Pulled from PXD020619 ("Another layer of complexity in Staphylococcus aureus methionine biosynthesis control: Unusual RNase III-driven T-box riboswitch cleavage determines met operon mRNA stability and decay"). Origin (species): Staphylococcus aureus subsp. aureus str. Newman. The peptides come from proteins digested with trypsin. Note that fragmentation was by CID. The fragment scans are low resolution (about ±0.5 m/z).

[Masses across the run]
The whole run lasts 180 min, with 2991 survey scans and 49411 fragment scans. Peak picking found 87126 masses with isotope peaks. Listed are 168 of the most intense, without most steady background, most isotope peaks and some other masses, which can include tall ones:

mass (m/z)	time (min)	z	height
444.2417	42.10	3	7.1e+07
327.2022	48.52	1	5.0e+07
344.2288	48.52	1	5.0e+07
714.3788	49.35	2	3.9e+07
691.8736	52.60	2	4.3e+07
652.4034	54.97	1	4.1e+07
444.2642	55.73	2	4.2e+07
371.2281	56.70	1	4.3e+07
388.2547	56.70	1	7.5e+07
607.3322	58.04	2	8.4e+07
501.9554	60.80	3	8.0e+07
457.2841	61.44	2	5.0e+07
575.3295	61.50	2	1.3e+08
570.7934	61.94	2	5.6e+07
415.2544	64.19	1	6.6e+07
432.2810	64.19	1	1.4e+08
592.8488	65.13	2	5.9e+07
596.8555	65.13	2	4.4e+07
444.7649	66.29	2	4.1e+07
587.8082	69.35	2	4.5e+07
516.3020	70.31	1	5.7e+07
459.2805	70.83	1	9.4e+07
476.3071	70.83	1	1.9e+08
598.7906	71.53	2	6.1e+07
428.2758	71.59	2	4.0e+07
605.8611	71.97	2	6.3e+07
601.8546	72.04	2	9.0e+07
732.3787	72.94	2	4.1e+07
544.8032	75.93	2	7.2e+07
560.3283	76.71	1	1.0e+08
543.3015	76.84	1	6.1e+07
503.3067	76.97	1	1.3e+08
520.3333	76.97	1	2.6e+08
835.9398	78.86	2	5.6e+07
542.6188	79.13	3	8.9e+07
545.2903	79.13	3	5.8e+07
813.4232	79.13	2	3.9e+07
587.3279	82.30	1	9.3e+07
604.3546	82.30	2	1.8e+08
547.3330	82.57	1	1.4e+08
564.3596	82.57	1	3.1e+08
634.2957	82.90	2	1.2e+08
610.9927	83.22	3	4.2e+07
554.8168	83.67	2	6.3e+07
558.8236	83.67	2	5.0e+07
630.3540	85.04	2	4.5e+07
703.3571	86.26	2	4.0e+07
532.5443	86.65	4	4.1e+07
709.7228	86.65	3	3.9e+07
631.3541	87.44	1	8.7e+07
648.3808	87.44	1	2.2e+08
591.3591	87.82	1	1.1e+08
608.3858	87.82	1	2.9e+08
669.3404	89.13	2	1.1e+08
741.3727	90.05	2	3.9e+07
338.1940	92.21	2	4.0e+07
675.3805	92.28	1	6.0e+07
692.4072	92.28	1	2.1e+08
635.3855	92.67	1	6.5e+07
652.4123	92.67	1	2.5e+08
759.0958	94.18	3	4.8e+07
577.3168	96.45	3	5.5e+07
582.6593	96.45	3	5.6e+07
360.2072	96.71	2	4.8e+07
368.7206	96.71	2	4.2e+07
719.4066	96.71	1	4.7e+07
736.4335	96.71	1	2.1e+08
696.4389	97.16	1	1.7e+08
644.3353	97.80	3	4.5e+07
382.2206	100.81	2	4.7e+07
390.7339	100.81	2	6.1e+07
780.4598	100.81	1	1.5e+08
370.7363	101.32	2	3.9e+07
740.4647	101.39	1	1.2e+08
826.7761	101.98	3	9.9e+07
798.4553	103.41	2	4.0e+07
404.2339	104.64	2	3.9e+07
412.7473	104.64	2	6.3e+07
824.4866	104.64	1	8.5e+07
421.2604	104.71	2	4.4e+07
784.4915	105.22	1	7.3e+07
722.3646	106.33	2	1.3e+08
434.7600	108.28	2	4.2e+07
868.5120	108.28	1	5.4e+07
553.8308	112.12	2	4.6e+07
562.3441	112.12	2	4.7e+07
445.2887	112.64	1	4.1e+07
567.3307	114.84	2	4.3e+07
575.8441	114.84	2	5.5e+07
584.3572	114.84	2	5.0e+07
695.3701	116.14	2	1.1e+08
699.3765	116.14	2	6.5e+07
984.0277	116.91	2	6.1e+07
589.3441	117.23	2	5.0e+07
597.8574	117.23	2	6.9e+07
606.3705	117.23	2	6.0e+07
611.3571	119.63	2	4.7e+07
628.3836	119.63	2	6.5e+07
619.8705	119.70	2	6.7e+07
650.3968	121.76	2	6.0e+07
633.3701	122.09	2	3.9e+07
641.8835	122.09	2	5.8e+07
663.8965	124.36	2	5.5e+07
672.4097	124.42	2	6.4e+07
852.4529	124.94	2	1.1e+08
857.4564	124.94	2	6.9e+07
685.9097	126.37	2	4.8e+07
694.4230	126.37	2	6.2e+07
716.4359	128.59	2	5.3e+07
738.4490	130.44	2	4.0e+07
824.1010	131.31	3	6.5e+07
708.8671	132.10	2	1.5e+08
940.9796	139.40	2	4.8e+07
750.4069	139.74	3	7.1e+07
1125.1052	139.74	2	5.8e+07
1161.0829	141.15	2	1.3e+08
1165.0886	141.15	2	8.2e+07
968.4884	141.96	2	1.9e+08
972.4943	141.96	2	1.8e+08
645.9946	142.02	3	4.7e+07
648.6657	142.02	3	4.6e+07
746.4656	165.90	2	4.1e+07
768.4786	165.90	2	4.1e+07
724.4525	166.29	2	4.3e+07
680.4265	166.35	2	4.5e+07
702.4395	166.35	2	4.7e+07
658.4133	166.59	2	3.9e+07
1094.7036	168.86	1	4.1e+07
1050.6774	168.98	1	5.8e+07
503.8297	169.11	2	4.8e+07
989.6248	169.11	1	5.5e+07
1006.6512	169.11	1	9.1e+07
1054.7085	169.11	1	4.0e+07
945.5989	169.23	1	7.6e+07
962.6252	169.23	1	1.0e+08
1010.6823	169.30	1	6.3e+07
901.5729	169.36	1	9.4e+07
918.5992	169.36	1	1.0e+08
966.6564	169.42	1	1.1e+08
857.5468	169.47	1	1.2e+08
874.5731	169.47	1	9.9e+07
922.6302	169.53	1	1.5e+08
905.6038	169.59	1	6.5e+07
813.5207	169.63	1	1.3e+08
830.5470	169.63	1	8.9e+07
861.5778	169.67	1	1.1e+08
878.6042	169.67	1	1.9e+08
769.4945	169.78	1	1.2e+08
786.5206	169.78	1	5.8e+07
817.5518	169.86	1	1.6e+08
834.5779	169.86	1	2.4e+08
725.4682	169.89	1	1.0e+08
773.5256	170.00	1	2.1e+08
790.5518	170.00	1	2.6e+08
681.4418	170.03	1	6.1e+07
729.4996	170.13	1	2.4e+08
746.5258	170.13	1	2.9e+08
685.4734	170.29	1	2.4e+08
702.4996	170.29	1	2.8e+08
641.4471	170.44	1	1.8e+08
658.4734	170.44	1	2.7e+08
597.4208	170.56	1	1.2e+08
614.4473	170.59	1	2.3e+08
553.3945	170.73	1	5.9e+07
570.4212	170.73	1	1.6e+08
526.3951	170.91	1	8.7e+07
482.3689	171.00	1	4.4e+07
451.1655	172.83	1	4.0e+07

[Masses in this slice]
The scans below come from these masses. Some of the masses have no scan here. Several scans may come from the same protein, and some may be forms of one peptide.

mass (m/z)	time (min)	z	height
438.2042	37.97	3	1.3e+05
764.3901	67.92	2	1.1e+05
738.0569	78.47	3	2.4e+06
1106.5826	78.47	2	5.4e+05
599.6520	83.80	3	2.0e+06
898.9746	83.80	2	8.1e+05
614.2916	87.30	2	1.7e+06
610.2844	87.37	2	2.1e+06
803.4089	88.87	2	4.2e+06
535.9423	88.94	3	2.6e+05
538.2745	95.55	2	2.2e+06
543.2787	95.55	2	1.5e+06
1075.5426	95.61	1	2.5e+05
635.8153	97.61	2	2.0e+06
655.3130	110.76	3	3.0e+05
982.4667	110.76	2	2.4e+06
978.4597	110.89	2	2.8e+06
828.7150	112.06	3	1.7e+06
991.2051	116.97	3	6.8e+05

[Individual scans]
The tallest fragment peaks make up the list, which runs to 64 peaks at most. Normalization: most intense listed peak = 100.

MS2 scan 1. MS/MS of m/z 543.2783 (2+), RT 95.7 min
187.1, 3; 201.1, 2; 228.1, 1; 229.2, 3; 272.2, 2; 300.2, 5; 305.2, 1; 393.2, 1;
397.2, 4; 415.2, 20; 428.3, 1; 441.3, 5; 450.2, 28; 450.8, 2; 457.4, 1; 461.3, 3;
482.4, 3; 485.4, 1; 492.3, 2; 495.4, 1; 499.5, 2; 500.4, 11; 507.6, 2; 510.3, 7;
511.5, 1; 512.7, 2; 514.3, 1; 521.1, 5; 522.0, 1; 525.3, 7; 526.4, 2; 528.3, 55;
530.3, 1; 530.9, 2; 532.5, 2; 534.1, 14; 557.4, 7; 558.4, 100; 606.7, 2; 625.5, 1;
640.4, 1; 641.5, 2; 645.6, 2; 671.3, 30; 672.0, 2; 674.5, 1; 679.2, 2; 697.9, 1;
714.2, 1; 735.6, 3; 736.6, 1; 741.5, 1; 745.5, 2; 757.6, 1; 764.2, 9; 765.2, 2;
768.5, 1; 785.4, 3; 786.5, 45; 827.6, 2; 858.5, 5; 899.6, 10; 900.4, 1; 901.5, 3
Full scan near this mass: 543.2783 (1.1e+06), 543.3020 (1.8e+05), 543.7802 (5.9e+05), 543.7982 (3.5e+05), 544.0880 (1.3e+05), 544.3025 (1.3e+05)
Best hit: ADIDLPFER(+10.01)
Confidence in the match: secure, 99%
Competing matches: none in contention
From: Flotillin-like protein FloA (floA, A6QHB6)
Assignments: 558.4: y(4), 528.3: b(5), 786.5: y(6), 671.3: y(5), 450.2: y(7)^2, 415.2: b(4), 534.1: p-18^2, 500.4: a(5), 899.6: y(7), 510.3: b(5)-18, 300.2: b(3), 441.3: y(7)-18^2, 397.2: b(4)-18, 461.3: y(3), 187.1: b(2), 901.5: b(8), 272.2: a(3), 511.5: b(5)-18 iso1

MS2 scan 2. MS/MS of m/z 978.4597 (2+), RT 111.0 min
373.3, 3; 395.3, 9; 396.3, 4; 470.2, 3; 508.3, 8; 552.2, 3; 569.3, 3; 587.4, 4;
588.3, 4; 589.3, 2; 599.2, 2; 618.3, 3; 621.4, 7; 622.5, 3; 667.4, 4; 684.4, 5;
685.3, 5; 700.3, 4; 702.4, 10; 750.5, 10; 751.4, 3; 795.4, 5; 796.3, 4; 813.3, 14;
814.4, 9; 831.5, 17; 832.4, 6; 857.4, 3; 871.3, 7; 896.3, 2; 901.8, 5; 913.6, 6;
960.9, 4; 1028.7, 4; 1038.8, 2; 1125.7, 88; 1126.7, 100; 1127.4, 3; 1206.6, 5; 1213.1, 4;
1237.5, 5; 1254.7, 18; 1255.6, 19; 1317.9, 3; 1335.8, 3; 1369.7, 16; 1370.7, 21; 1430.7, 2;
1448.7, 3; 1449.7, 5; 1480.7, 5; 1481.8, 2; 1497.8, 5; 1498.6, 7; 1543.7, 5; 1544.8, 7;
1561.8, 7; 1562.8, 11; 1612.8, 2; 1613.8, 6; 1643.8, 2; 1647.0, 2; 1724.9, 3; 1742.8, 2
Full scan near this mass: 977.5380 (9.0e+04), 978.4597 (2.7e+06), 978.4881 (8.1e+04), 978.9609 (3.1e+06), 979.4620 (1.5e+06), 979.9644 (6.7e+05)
Best hit: LTEDQDEPDYELITFK
Confidence in the match: secure, 99%
Competing matches: none in contention
From: Putative dipeptidase SAV1751 (SAV1751, Q7A2R1)
Assignments: 1125.7: y(9), 1254.7: y(10), 831.5: b(7), 1369.7: y(11), 813.3: b(7)-18, 750.5: y(6), 702.4: b(6), 395.3: y(3), 508.3: y(4), 621.4: y(5), 1544.8: b(13)-17, 1561.8: b(13), 913.6: y(7), 832.4: b(7) iso1, 684.4: b(6)-18, 1480.7: y(12)-17, 1206.6: b(10), 1497.8: y(12), 1543.7: b(13)-18, 1028.7: y(8), 587.4: b(5), 569.3: b(5)-18, 1448.7: b(12), 622.5: y(5) iso1, 751.4: y(6) iso1, 1481.8: y(12)-17 iso1, 1612.8: y(13), 1430.7: b(12)-18

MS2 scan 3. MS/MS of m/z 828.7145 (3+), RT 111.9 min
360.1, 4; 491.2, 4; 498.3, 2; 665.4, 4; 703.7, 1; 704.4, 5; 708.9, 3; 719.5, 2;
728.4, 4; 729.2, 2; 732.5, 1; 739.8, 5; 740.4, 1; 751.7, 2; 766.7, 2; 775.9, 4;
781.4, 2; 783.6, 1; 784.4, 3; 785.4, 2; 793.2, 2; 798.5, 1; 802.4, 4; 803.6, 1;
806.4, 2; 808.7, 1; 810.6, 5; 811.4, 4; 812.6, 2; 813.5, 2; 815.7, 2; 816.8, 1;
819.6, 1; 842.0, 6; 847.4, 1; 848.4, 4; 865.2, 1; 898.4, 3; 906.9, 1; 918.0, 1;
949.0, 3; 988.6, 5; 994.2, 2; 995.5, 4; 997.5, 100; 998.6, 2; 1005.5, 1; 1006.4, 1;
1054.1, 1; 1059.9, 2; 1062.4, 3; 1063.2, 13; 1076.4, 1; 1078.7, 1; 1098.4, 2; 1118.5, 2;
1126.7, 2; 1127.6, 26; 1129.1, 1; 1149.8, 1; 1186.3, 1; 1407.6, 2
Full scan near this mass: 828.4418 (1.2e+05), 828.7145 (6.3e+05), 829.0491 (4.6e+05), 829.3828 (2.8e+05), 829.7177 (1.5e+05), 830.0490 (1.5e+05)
Best hit: TEEMPTLGFAPDAEFPC(+57.02)IHGEK(+8.01)
Confidence in the match: secure, 99%
Competing matches: none in contention
From: Putative dipeptidase SAV1751 (SAV1751, Q7A2R1)
Assignments: 997.5: y(18)^2, 1127.6: y(20)^2, 1063.2: y(19)^2, 842.0: y(15)^2, 704.4: y(12)^2, 739.8: y(13)^2, 491.2: b(4), 802.4: b(7), 848.4: y(7), 360.1: b(3), 665.4: y(18)^3, 995.5: y(8), 898.4: y(16)^2, 784.4: b(7)-18, 949.0: y(17)^2, 498.3: y(8)^2, 1118.5: y(20)-18^2, 1407.6: y(12), 785.4: b(7)-18 iso1

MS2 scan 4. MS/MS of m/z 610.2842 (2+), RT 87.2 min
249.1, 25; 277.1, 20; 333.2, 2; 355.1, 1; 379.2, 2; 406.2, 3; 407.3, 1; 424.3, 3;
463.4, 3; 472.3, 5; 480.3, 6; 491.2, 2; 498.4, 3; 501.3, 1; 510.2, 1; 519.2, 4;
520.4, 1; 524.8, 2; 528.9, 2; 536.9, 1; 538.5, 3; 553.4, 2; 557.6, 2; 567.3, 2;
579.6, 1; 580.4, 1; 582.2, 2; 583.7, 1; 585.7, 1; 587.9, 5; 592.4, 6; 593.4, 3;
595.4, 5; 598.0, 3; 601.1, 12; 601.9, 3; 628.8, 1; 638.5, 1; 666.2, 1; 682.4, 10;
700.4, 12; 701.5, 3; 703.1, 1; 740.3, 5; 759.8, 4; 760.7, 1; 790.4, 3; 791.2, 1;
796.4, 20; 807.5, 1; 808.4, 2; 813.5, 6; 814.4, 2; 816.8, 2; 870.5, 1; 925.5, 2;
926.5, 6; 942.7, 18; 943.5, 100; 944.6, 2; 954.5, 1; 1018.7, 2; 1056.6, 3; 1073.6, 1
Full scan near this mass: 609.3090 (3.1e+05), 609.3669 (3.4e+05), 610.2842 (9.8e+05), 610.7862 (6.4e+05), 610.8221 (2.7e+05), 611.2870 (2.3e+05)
Best hit: YLFNSDFGEK
Confidence in the match: secure, 99%
Competing matches: none in contention
From: Putative dipeptidase SAV1751 (SAV1751, Q7A2R1)
Assignments: 943.5: y(8), 249.1: a(2), 796.4: y(7), 277.1: b(2), 601.1: p-18^2, 682.4: y(6), 480.3: y(4), 595.4: y(5), 472.3: y(8)^2, 740.3: b(6), 406.2: b(3)-18, 424.3: b(3), 538.5: b(4), 528.9: y(9)^2, 925.5: y(8)-18

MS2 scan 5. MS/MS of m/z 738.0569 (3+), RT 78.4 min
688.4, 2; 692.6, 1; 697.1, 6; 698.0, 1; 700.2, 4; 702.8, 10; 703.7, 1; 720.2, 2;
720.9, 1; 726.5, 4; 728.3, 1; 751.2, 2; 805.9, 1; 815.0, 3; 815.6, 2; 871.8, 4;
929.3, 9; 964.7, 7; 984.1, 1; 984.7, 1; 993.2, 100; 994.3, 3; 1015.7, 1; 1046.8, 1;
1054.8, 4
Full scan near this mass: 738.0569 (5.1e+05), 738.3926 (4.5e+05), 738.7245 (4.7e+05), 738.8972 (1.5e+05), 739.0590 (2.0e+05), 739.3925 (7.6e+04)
Best hit: NIGADLQTEQALADKNIAQAK
Confidence in the match: probable, 90%
Competing matches: none in contention
From: Flotillin-like protein FloA (floA, A6QHB6)
Assignments: 993.2: y(19)^2, 929.3: y(17)^2, 964.7: y(18)^2, 871.8: y(16)^2, 815.0: y(15)^2

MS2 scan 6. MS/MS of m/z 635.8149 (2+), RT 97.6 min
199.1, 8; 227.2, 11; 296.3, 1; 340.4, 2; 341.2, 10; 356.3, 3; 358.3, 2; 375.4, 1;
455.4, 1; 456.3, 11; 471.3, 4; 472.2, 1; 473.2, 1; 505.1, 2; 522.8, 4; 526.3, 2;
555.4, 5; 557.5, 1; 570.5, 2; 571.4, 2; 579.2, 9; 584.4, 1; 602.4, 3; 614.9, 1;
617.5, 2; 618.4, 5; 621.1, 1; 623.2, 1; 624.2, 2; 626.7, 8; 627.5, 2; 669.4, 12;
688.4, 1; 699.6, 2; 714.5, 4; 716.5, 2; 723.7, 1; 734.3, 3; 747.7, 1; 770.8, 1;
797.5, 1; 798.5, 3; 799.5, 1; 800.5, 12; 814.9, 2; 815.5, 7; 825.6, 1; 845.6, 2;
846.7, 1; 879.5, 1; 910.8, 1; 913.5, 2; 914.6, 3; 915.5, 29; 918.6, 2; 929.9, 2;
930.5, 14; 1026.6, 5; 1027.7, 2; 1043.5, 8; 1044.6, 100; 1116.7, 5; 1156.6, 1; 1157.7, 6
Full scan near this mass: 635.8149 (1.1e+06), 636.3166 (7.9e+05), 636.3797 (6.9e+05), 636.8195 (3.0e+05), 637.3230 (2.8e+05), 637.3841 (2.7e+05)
Best hit: ILEDMNVDWK(+8.01)
Confidence in the match: secure, 99%
Competing matches: none in contention
From: Putative dipeptidase SAV1751 (SAV1751, Q7A2R1)
Assignments: 1044.6: y(8), 915.5: y(7), 930.5: b(8), 669.4: y(5), 800.5: y(6), 456.3: y(3), 227.2: b(2), 341.2: y(2), 579.2: y(9)^2, 199.1: a(2), 815.5: b(7), 1157.7: y(9), 1026.6: y(8)-18, 1116.7: b(9), 555.4: y(4), 471.3: b(4), 522.8: y(8)^2, 798.5: b(7)-17, 602.4: b(5), 356.3: b(3), 570.5: y(9)-18^2, 716.5: b(6), 1027.7: y(8)-18 iso1, 799.5: b(7)-17 iso1, 472.2: b(4) iso1

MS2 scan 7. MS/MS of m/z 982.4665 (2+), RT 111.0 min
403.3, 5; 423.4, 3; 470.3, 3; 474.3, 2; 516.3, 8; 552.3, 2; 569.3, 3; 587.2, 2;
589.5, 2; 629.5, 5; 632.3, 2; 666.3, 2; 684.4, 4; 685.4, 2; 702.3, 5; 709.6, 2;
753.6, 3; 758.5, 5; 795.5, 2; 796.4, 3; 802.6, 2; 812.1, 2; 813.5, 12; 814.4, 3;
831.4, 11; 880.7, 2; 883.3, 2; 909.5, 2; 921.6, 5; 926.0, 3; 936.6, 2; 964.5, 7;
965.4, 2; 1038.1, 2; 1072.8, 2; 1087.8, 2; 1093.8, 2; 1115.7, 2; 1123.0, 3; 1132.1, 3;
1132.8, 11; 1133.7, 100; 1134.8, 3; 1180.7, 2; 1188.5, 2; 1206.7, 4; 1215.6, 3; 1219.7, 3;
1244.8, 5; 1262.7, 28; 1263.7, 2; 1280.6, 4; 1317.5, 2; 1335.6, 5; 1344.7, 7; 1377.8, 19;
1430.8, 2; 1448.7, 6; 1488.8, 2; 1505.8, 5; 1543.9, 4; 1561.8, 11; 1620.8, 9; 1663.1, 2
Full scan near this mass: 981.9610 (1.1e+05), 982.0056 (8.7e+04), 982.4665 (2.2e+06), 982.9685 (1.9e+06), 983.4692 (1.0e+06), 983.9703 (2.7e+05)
Compared with scan 2, the neutral mass is about 8.01 Da heavier. Shared peaks include scan 2's b(5), b(6), b(7), b(10), b(12) and b(13). Moved by the same mass: that scan's y(3) to 403.3, y(4) to 516.3, y(5) to 629.5, y(6) to 758.5, y(7) to 921.6.
Best hit: LTEDQDEPDYELITFK(+8.01)
Confidence in the match: secure, 99%
Competing matches: none in contention
From: Putative dipeptidase SAV1751 (SAV1751, Q7A2R1)
Assignments: 1133.7: y(9), 1262.7: y(10), 1377.8: y(11), 813.5: b(7)-18, 831.4: b(7), 1561.8: b(13), 1620.8: y(13), 516.3: y(4), 1448.7: b(12), 403.3: y(3), 758.5: y(6), 1244.8: y(10)-18, 702.3: b(6), 921.6: y(7), 629.5: y(5), 1335.6: b(11), 1505.8: y(12), 1543.9: b(13)-18, 1206.7: b(10), 684.4: b(6)-18, 753.6: y(12)^2, 1134.8: y(9) iso1, 569.3: b(5)-18, 926.0: y(15)^2, 1115.7: y(9)-18, 1317.5: b(11)-18, 1488.8: y(12)-17, 587.2: b(5), 1263.7: y(10) iso1, 1188.5: b(10)-18

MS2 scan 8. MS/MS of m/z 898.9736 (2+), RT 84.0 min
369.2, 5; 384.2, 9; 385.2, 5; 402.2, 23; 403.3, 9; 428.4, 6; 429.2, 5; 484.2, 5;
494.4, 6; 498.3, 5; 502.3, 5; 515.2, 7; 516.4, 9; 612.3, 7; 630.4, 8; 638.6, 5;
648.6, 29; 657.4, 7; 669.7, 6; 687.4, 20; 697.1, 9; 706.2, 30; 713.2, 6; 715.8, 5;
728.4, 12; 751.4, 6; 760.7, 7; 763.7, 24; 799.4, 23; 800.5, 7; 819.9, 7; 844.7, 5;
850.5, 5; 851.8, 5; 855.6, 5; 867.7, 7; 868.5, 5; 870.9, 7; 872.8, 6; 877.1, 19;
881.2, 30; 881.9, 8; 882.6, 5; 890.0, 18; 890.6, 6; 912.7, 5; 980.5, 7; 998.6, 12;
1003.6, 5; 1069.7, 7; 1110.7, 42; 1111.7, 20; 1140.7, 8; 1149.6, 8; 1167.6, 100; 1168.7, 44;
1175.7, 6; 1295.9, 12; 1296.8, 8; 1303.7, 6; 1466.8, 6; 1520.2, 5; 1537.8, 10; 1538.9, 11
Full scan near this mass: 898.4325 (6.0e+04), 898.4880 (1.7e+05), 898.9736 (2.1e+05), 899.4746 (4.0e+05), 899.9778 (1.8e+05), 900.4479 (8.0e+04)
Best hit: GTLDDKGPTIAAYYAIK
Confidence in the match: secure, 99%
Competing matches: none in contention
From: Putative dipeptidase SAV1751 (SAV1751, Q7A2R1)
Assignments: 1167.6: y(11), 1168.7: y(11) iso1, 1110.7: y(10), 706.2: y(13)^2, 648.6: y(12)^2, 763.7: y(14)^2, 799.4: y(7), 687.4: b(7), 1111.7: y(10) iso1, 890.0: p-18^2, 728.4: y(6), 998.6: b(10), 1295.9: y(12), 1538.9: b(15) iso1, 1537.8: b(15), 697.1: y(13)-18^2, 1140.7: b(12), 1296.8: y(12) iso1, 1149.6: y(11)-18, 630.4: b(6), 1069.7: b(11), 657.4: y(5), 980.5: b(10)-18, 612.3: b(6)-18, 800.5: y(7) iso1, 1303.7: b(13), 1466.8: b(14), 494.4: y(4), 369.2: b(4)-18, 502.3: b(5), 484.2: b(5)-18, 912.7: y(8)

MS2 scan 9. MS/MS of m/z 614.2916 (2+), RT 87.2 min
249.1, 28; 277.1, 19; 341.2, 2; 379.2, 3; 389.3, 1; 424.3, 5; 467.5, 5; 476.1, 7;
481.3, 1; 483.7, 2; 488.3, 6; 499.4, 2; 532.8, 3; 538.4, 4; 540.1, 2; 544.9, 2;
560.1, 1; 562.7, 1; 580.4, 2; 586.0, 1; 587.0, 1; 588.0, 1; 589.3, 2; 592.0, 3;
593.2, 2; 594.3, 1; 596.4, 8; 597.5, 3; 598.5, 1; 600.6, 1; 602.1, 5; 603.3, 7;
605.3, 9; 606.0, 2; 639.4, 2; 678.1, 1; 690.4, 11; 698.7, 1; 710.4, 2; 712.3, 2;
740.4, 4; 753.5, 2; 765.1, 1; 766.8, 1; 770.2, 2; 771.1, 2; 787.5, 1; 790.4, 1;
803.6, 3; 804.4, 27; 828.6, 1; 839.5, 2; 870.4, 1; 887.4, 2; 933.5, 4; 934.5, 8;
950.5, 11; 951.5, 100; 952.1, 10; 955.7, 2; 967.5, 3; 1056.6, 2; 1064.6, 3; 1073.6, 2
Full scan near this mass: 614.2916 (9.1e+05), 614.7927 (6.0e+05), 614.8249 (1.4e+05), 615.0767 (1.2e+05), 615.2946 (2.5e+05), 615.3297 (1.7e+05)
Against scan 4, this peptide measures about 8.01 Da heavier. Shared peaks include scan 4's b(2), b(3), b(4) and b(6). Shifted by that mass: scan 4's y(4) to 488.3, y(5) to 603.3, y(6) to 690.4, y(7) to 804.4, y(8) to 951.5.
Best hit: YLFNSDFGEK(+8.01)
Confidence in the match: secure, 99%
Competing matches: none in contention
From: Putative dipeptidase SAV1751 (SAV1751, Q7A2R1)
Assignments: 951.5: y(8), 249.1: a(2), 804.4: y(7), 277.1: b(2), 690.4: y(6), 605.3: p-18^2, 934.5: y(8)-17, 603.3: y(5), 488.3: y(4), 424.3: b(3), 538.4: b(4), 740.4: b(6), 933.5: y(8)-18, 1064.6: y(9), 532.8: y(9)^2, 341.2: y(3), 1073.6: b(9), 712.3: a(6)

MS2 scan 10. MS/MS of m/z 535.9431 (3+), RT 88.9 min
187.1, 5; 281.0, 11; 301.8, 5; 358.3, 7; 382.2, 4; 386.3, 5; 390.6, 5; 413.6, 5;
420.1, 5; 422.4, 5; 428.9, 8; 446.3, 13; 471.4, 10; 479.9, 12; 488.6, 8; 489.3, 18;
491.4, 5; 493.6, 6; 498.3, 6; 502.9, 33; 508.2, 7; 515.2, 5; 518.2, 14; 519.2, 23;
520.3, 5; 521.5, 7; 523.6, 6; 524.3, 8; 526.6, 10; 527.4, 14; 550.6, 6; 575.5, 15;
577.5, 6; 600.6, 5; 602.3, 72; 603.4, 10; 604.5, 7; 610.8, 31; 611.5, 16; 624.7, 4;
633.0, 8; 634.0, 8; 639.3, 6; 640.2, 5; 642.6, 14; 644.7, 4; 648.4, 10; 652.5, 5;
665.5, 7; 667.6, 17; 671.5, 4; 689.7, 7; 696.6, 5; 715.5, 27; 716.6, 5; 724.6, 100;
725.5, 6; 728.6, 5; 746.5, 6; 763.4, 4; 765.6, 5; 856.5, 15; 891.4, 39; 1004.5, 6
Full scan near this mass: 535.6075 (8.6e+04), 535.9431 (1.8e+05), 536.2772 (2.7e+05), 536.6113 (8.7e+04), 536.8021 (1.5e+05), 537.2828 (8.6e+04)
Best hit: VQQYEDQIINDLK
Confidence in the match: secure, 99%
Competing matches: none in contention
From: Putative dipeptidase SAV1751 (SAV1751, Q7A2R1)
Assignments: 602.3: y(5), 891.4: b(7), 502.9: b(8)^2, 715.5: y(6), 519.2: b(4), 489.3: y(4), 446.3: b(7)^2, 479.9: y(8)^2, 603.4: y(5) iso1, 648.4: b(5), 1004.5: b(8), 520.3: b(4) iso1, 422.4: y(7)^2, 716.6: y(6) iso1, 763.4: b(6), 382.2: b(6)^2

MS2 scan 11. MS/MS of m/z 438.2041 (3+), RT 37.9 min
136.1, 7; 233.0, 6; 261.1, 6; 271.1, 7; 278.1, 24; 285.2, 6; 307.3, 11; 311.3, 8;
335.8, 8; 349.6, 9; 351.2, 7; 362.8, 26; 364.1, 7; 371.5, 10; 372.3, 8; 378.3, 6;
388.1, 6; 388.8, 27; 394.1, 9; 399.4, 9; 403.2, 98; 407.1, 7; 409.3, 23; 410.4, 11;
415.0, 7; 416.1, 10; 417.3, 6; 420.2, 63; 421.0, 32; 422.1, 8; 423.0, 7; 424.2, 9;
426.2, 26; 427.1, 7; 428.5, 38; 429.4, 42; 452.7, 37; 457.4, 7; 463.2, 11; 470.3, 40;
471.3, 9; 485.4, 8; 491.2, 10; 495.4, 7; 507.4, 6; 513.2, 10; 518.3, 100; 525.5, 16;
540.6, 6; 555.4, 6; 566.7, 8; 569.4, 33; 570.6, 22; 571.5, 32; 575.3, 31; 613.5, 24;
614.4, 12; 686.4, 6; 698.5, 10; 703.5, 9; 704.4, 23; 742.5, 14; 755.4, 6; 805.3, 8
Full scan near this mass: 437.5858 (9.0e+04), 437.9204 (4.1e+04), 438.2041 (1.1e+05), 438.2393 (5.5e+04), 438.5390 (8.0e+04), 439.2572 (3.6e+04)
Best hit: YNMVPDHAEAR(+10.01)
Confidence in the match: secure, 99%
Competing matches: none in contention
From: Putative dipeptidase SAV1751 (SAV1751, Q7A2R1)
Assignments: 518.3: y(9)^2, 403.2: y(7)^2, 420.2: b(7)-18^2, 429.4: b(7)^2, 452.7: y(8)^2, 575.3: y(10)^2, 278.1: b(2), 409.3: b(3), 491.2: b(4)-17, 805.3: y(7), 261.1: b(2)-17

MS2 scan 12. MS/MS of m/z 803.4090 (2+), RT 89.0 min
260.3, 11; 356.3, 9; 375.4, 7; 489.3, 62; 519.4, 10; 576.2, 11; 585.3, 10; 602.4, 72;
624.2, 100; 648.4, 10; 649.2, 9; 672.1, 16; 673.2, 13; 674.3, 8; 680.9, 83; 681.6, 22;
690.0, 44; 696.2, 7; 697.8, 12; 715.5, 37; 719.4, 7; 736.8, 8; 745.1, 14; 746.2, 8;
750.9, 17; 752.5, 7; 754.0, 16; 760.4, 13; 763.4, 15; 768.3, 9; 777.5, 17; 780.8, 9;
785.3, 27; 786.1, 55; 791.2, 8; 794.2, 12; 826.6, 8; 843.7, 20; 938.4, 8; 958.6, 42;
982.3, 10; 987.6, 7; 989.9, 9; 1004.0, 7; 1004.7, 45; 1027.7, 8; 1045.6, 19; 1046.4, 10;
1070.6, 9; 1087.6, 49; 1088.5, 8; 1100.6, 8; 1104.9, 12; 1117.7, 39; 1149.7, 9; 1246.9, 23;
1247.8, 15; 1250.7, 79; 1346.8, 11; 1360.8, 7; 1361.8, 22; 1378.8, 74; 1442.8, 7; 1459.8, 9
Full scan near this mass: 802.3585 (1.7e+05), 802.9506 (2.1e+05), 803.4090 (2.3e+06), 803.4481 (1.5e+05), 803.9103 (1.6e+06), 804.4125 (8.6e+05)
Same neutral mass as scan 10, at another charge and at about the same time. The peaks in common include scan 10's b(4), b(5), b(6), b(8), y(4), y(5) and y(6).
Best hit: VQQYEDQIINDLK
Confidence in the match: secure, 99%
Competing matches: none in contention
From: Putative dipeptidase SAV1751 (SAV1751, Q7A2R1)
Assignments: 1250.7: y(10), 1378.8: y(11), 602.4: y(5), 489.3: y(4), 1087.6: y(9), 1004.7: b(8), 690.0: y(11)^2, 958.6: y(8), 1117.7: b(9), 715.5: y(6), 1361.8: y(11)-17, 843.7: y(7), 754.0: y(12)^2, 763.4: b(6), 745.1: y(12)-18^2, 1346.8: b(11), 260.3: y(2), 519.4: b(4), 585.3: y(5)-17, 648.4: b(5), 1070.6: y(9)-17, 356.3: b(3), 1459.8: b(12), 1100.6: b(9)-17, 1088.5: y(9) iso1, 826.6: y(7)-17, 1360.8: y(11)-18, 1442.8: b(12)-17, 375.4: y(3), 987.6: b(8)-17

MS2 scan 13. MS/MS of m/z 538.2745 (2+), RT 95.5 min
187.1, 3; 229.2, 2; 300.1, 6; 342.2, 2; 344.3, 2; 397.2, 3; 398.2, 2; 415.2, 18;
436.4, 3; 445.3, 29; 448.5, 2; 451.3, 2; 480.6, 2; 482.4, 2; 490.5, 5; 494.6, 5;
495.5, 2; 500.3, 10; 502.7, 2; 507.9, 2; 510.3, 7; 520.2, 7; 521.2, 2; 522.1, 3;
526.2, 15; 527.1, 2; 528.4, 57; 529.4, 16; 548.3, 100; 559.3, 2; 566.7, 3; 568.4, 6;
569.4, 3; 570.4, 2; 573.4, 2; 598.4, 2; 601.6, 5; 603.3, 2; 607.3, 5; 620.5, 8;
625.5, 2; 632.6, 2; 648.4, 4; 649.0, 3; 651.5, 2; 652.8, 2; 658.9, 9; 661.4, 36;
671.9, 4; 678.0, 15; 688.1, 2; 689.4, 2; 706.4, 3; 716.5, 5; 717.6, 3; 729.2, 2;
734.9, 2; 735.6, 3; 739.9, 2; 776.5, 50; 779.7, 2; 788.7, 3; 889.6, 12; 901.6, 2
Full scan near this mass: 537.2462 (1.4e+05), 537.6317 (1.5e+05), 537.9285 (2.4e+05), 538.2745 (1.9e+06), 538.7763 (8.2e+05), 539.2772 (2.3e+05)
Relative to scan 1, the neutral mass is about 10.01 Da lighter. Recurring here: scan 1's b(2), b(3), b(4), b(5) and b(8). Shifted by that mass: scan 1's y(3) to 451.3, y(4) to 548.3, y(5) to 661.4, y(6) to 776.5, y(7) to 889.6.
Best hit: ADIDLPFER
Confidence in the match: secure, 99%
Competing matches: none in contention
From: Flotillin-like protein FloA (floA, A6QHB6)
Assignments: 548.3: y(4), 528.4: b(5), 776.5: y(6), 661.4: y(5), 445.3: y(7)^2, 415.2: b(4), 889.6: y(7), 500.3: a(5), 510.3: b(5)-18, 300.1: b(3), 607.3: b(6)-18, 397.2: b(4)-18, 187.1: b(2), 901.6: b(8), 625.5: b(6), 451.3: y(3)

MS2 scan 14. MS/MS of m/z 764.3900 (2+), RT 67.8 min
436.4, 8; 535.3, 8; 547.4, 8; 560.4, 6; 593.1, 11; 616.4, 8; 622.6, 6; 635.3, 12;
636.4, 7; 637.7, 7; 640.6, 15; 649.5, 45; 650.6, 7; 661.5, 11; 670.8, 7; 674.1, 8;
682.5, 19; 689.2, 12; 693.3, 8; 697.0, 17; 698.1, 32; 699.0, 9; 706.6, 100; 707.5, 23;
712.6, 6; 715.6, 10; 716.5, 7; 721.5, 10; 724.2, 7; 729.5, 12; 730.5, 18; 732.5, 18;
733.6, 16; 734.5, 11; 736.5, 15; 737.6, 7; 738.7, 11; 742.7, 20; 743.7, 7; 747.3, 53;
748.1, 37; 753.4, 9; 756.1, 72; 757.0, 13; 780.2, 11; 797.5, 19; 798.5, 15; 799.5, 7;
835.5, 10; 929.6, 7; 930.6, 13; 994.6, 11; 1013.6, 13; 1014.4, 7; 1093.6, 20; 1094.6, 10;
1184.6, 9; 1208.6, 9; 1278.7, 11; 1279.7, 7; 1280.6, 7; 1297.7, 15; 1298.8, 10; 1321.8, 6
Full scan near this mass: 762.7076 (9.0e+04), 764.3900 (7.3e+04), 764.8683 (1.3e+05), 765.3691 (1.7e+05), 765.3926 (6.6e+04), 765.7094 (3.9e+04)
Best hit: unassigned

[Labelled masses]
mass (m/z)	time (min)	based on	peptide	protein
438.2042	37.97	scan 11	YNMVPDHAEAR(+10.01)	SAV1751
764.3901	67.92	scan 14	unlabelled	-
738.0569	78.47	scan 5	NIGADLQTEQALADKNIAQAK	floA
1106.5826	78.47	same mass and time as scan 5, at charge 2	NIGADLQTEQALADKNIAQAK	floA
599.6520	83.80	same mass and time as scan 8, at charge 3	GTLDDKGPTIAAYYAIK	SAV1751
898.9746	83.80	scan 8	GTLDDKGPTIAAYYAIK	SAV1751
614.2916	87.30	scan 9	YLFNSDFGEK(+8.01)	SAV1751
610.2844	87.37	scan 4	YLFNSDFGEK	SAV1751
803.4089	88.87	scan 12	VQQYEDQIINDLK	SAV1751
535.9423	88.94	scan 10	VQQYEDQIINDLK	SAV1751
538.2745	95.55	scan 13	ADIDLPFER	floA
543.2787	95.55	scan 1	ADIDLPFER(+10.01)	floA
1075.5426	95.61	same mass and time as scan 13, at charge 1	ADIDLPFER	floA
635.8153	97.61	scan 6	ILEDMNVDWK(+8.01)	SAV1751
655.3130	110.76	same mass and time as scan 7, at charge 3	LTEDQDEPDYELITFK(+8.01)	SAV1751
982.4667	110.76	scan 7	LTEDQDEPDYELITFK(+8.01)	SAV1751
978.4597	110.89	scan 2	LTEDQDEPDYELITFK	SAV1751
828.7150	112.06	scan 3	TEEMPTLGFAPDAEFPC(+57.02)IHGEK(+8.01)	SAV1751
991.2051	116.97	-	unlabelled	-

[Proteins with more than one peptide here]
- Scans 1, 5 and 13: 2 peptides of Flotillin-like protein FloA (floA, A6QHB6). These scans cover residues 99-107 and 228-248 of its 329 residues.
- Scans 2, 3, 4, 6, 7, 8, 9, 10, 11 and 12: 7 peptides of Putative dipeptidase SAV1751 (SAV1751, Q7A2R1). These scans cover residues 6-18, 112-138, 162-183, 195-210, 215-225 and 306-315 of its 469 residues.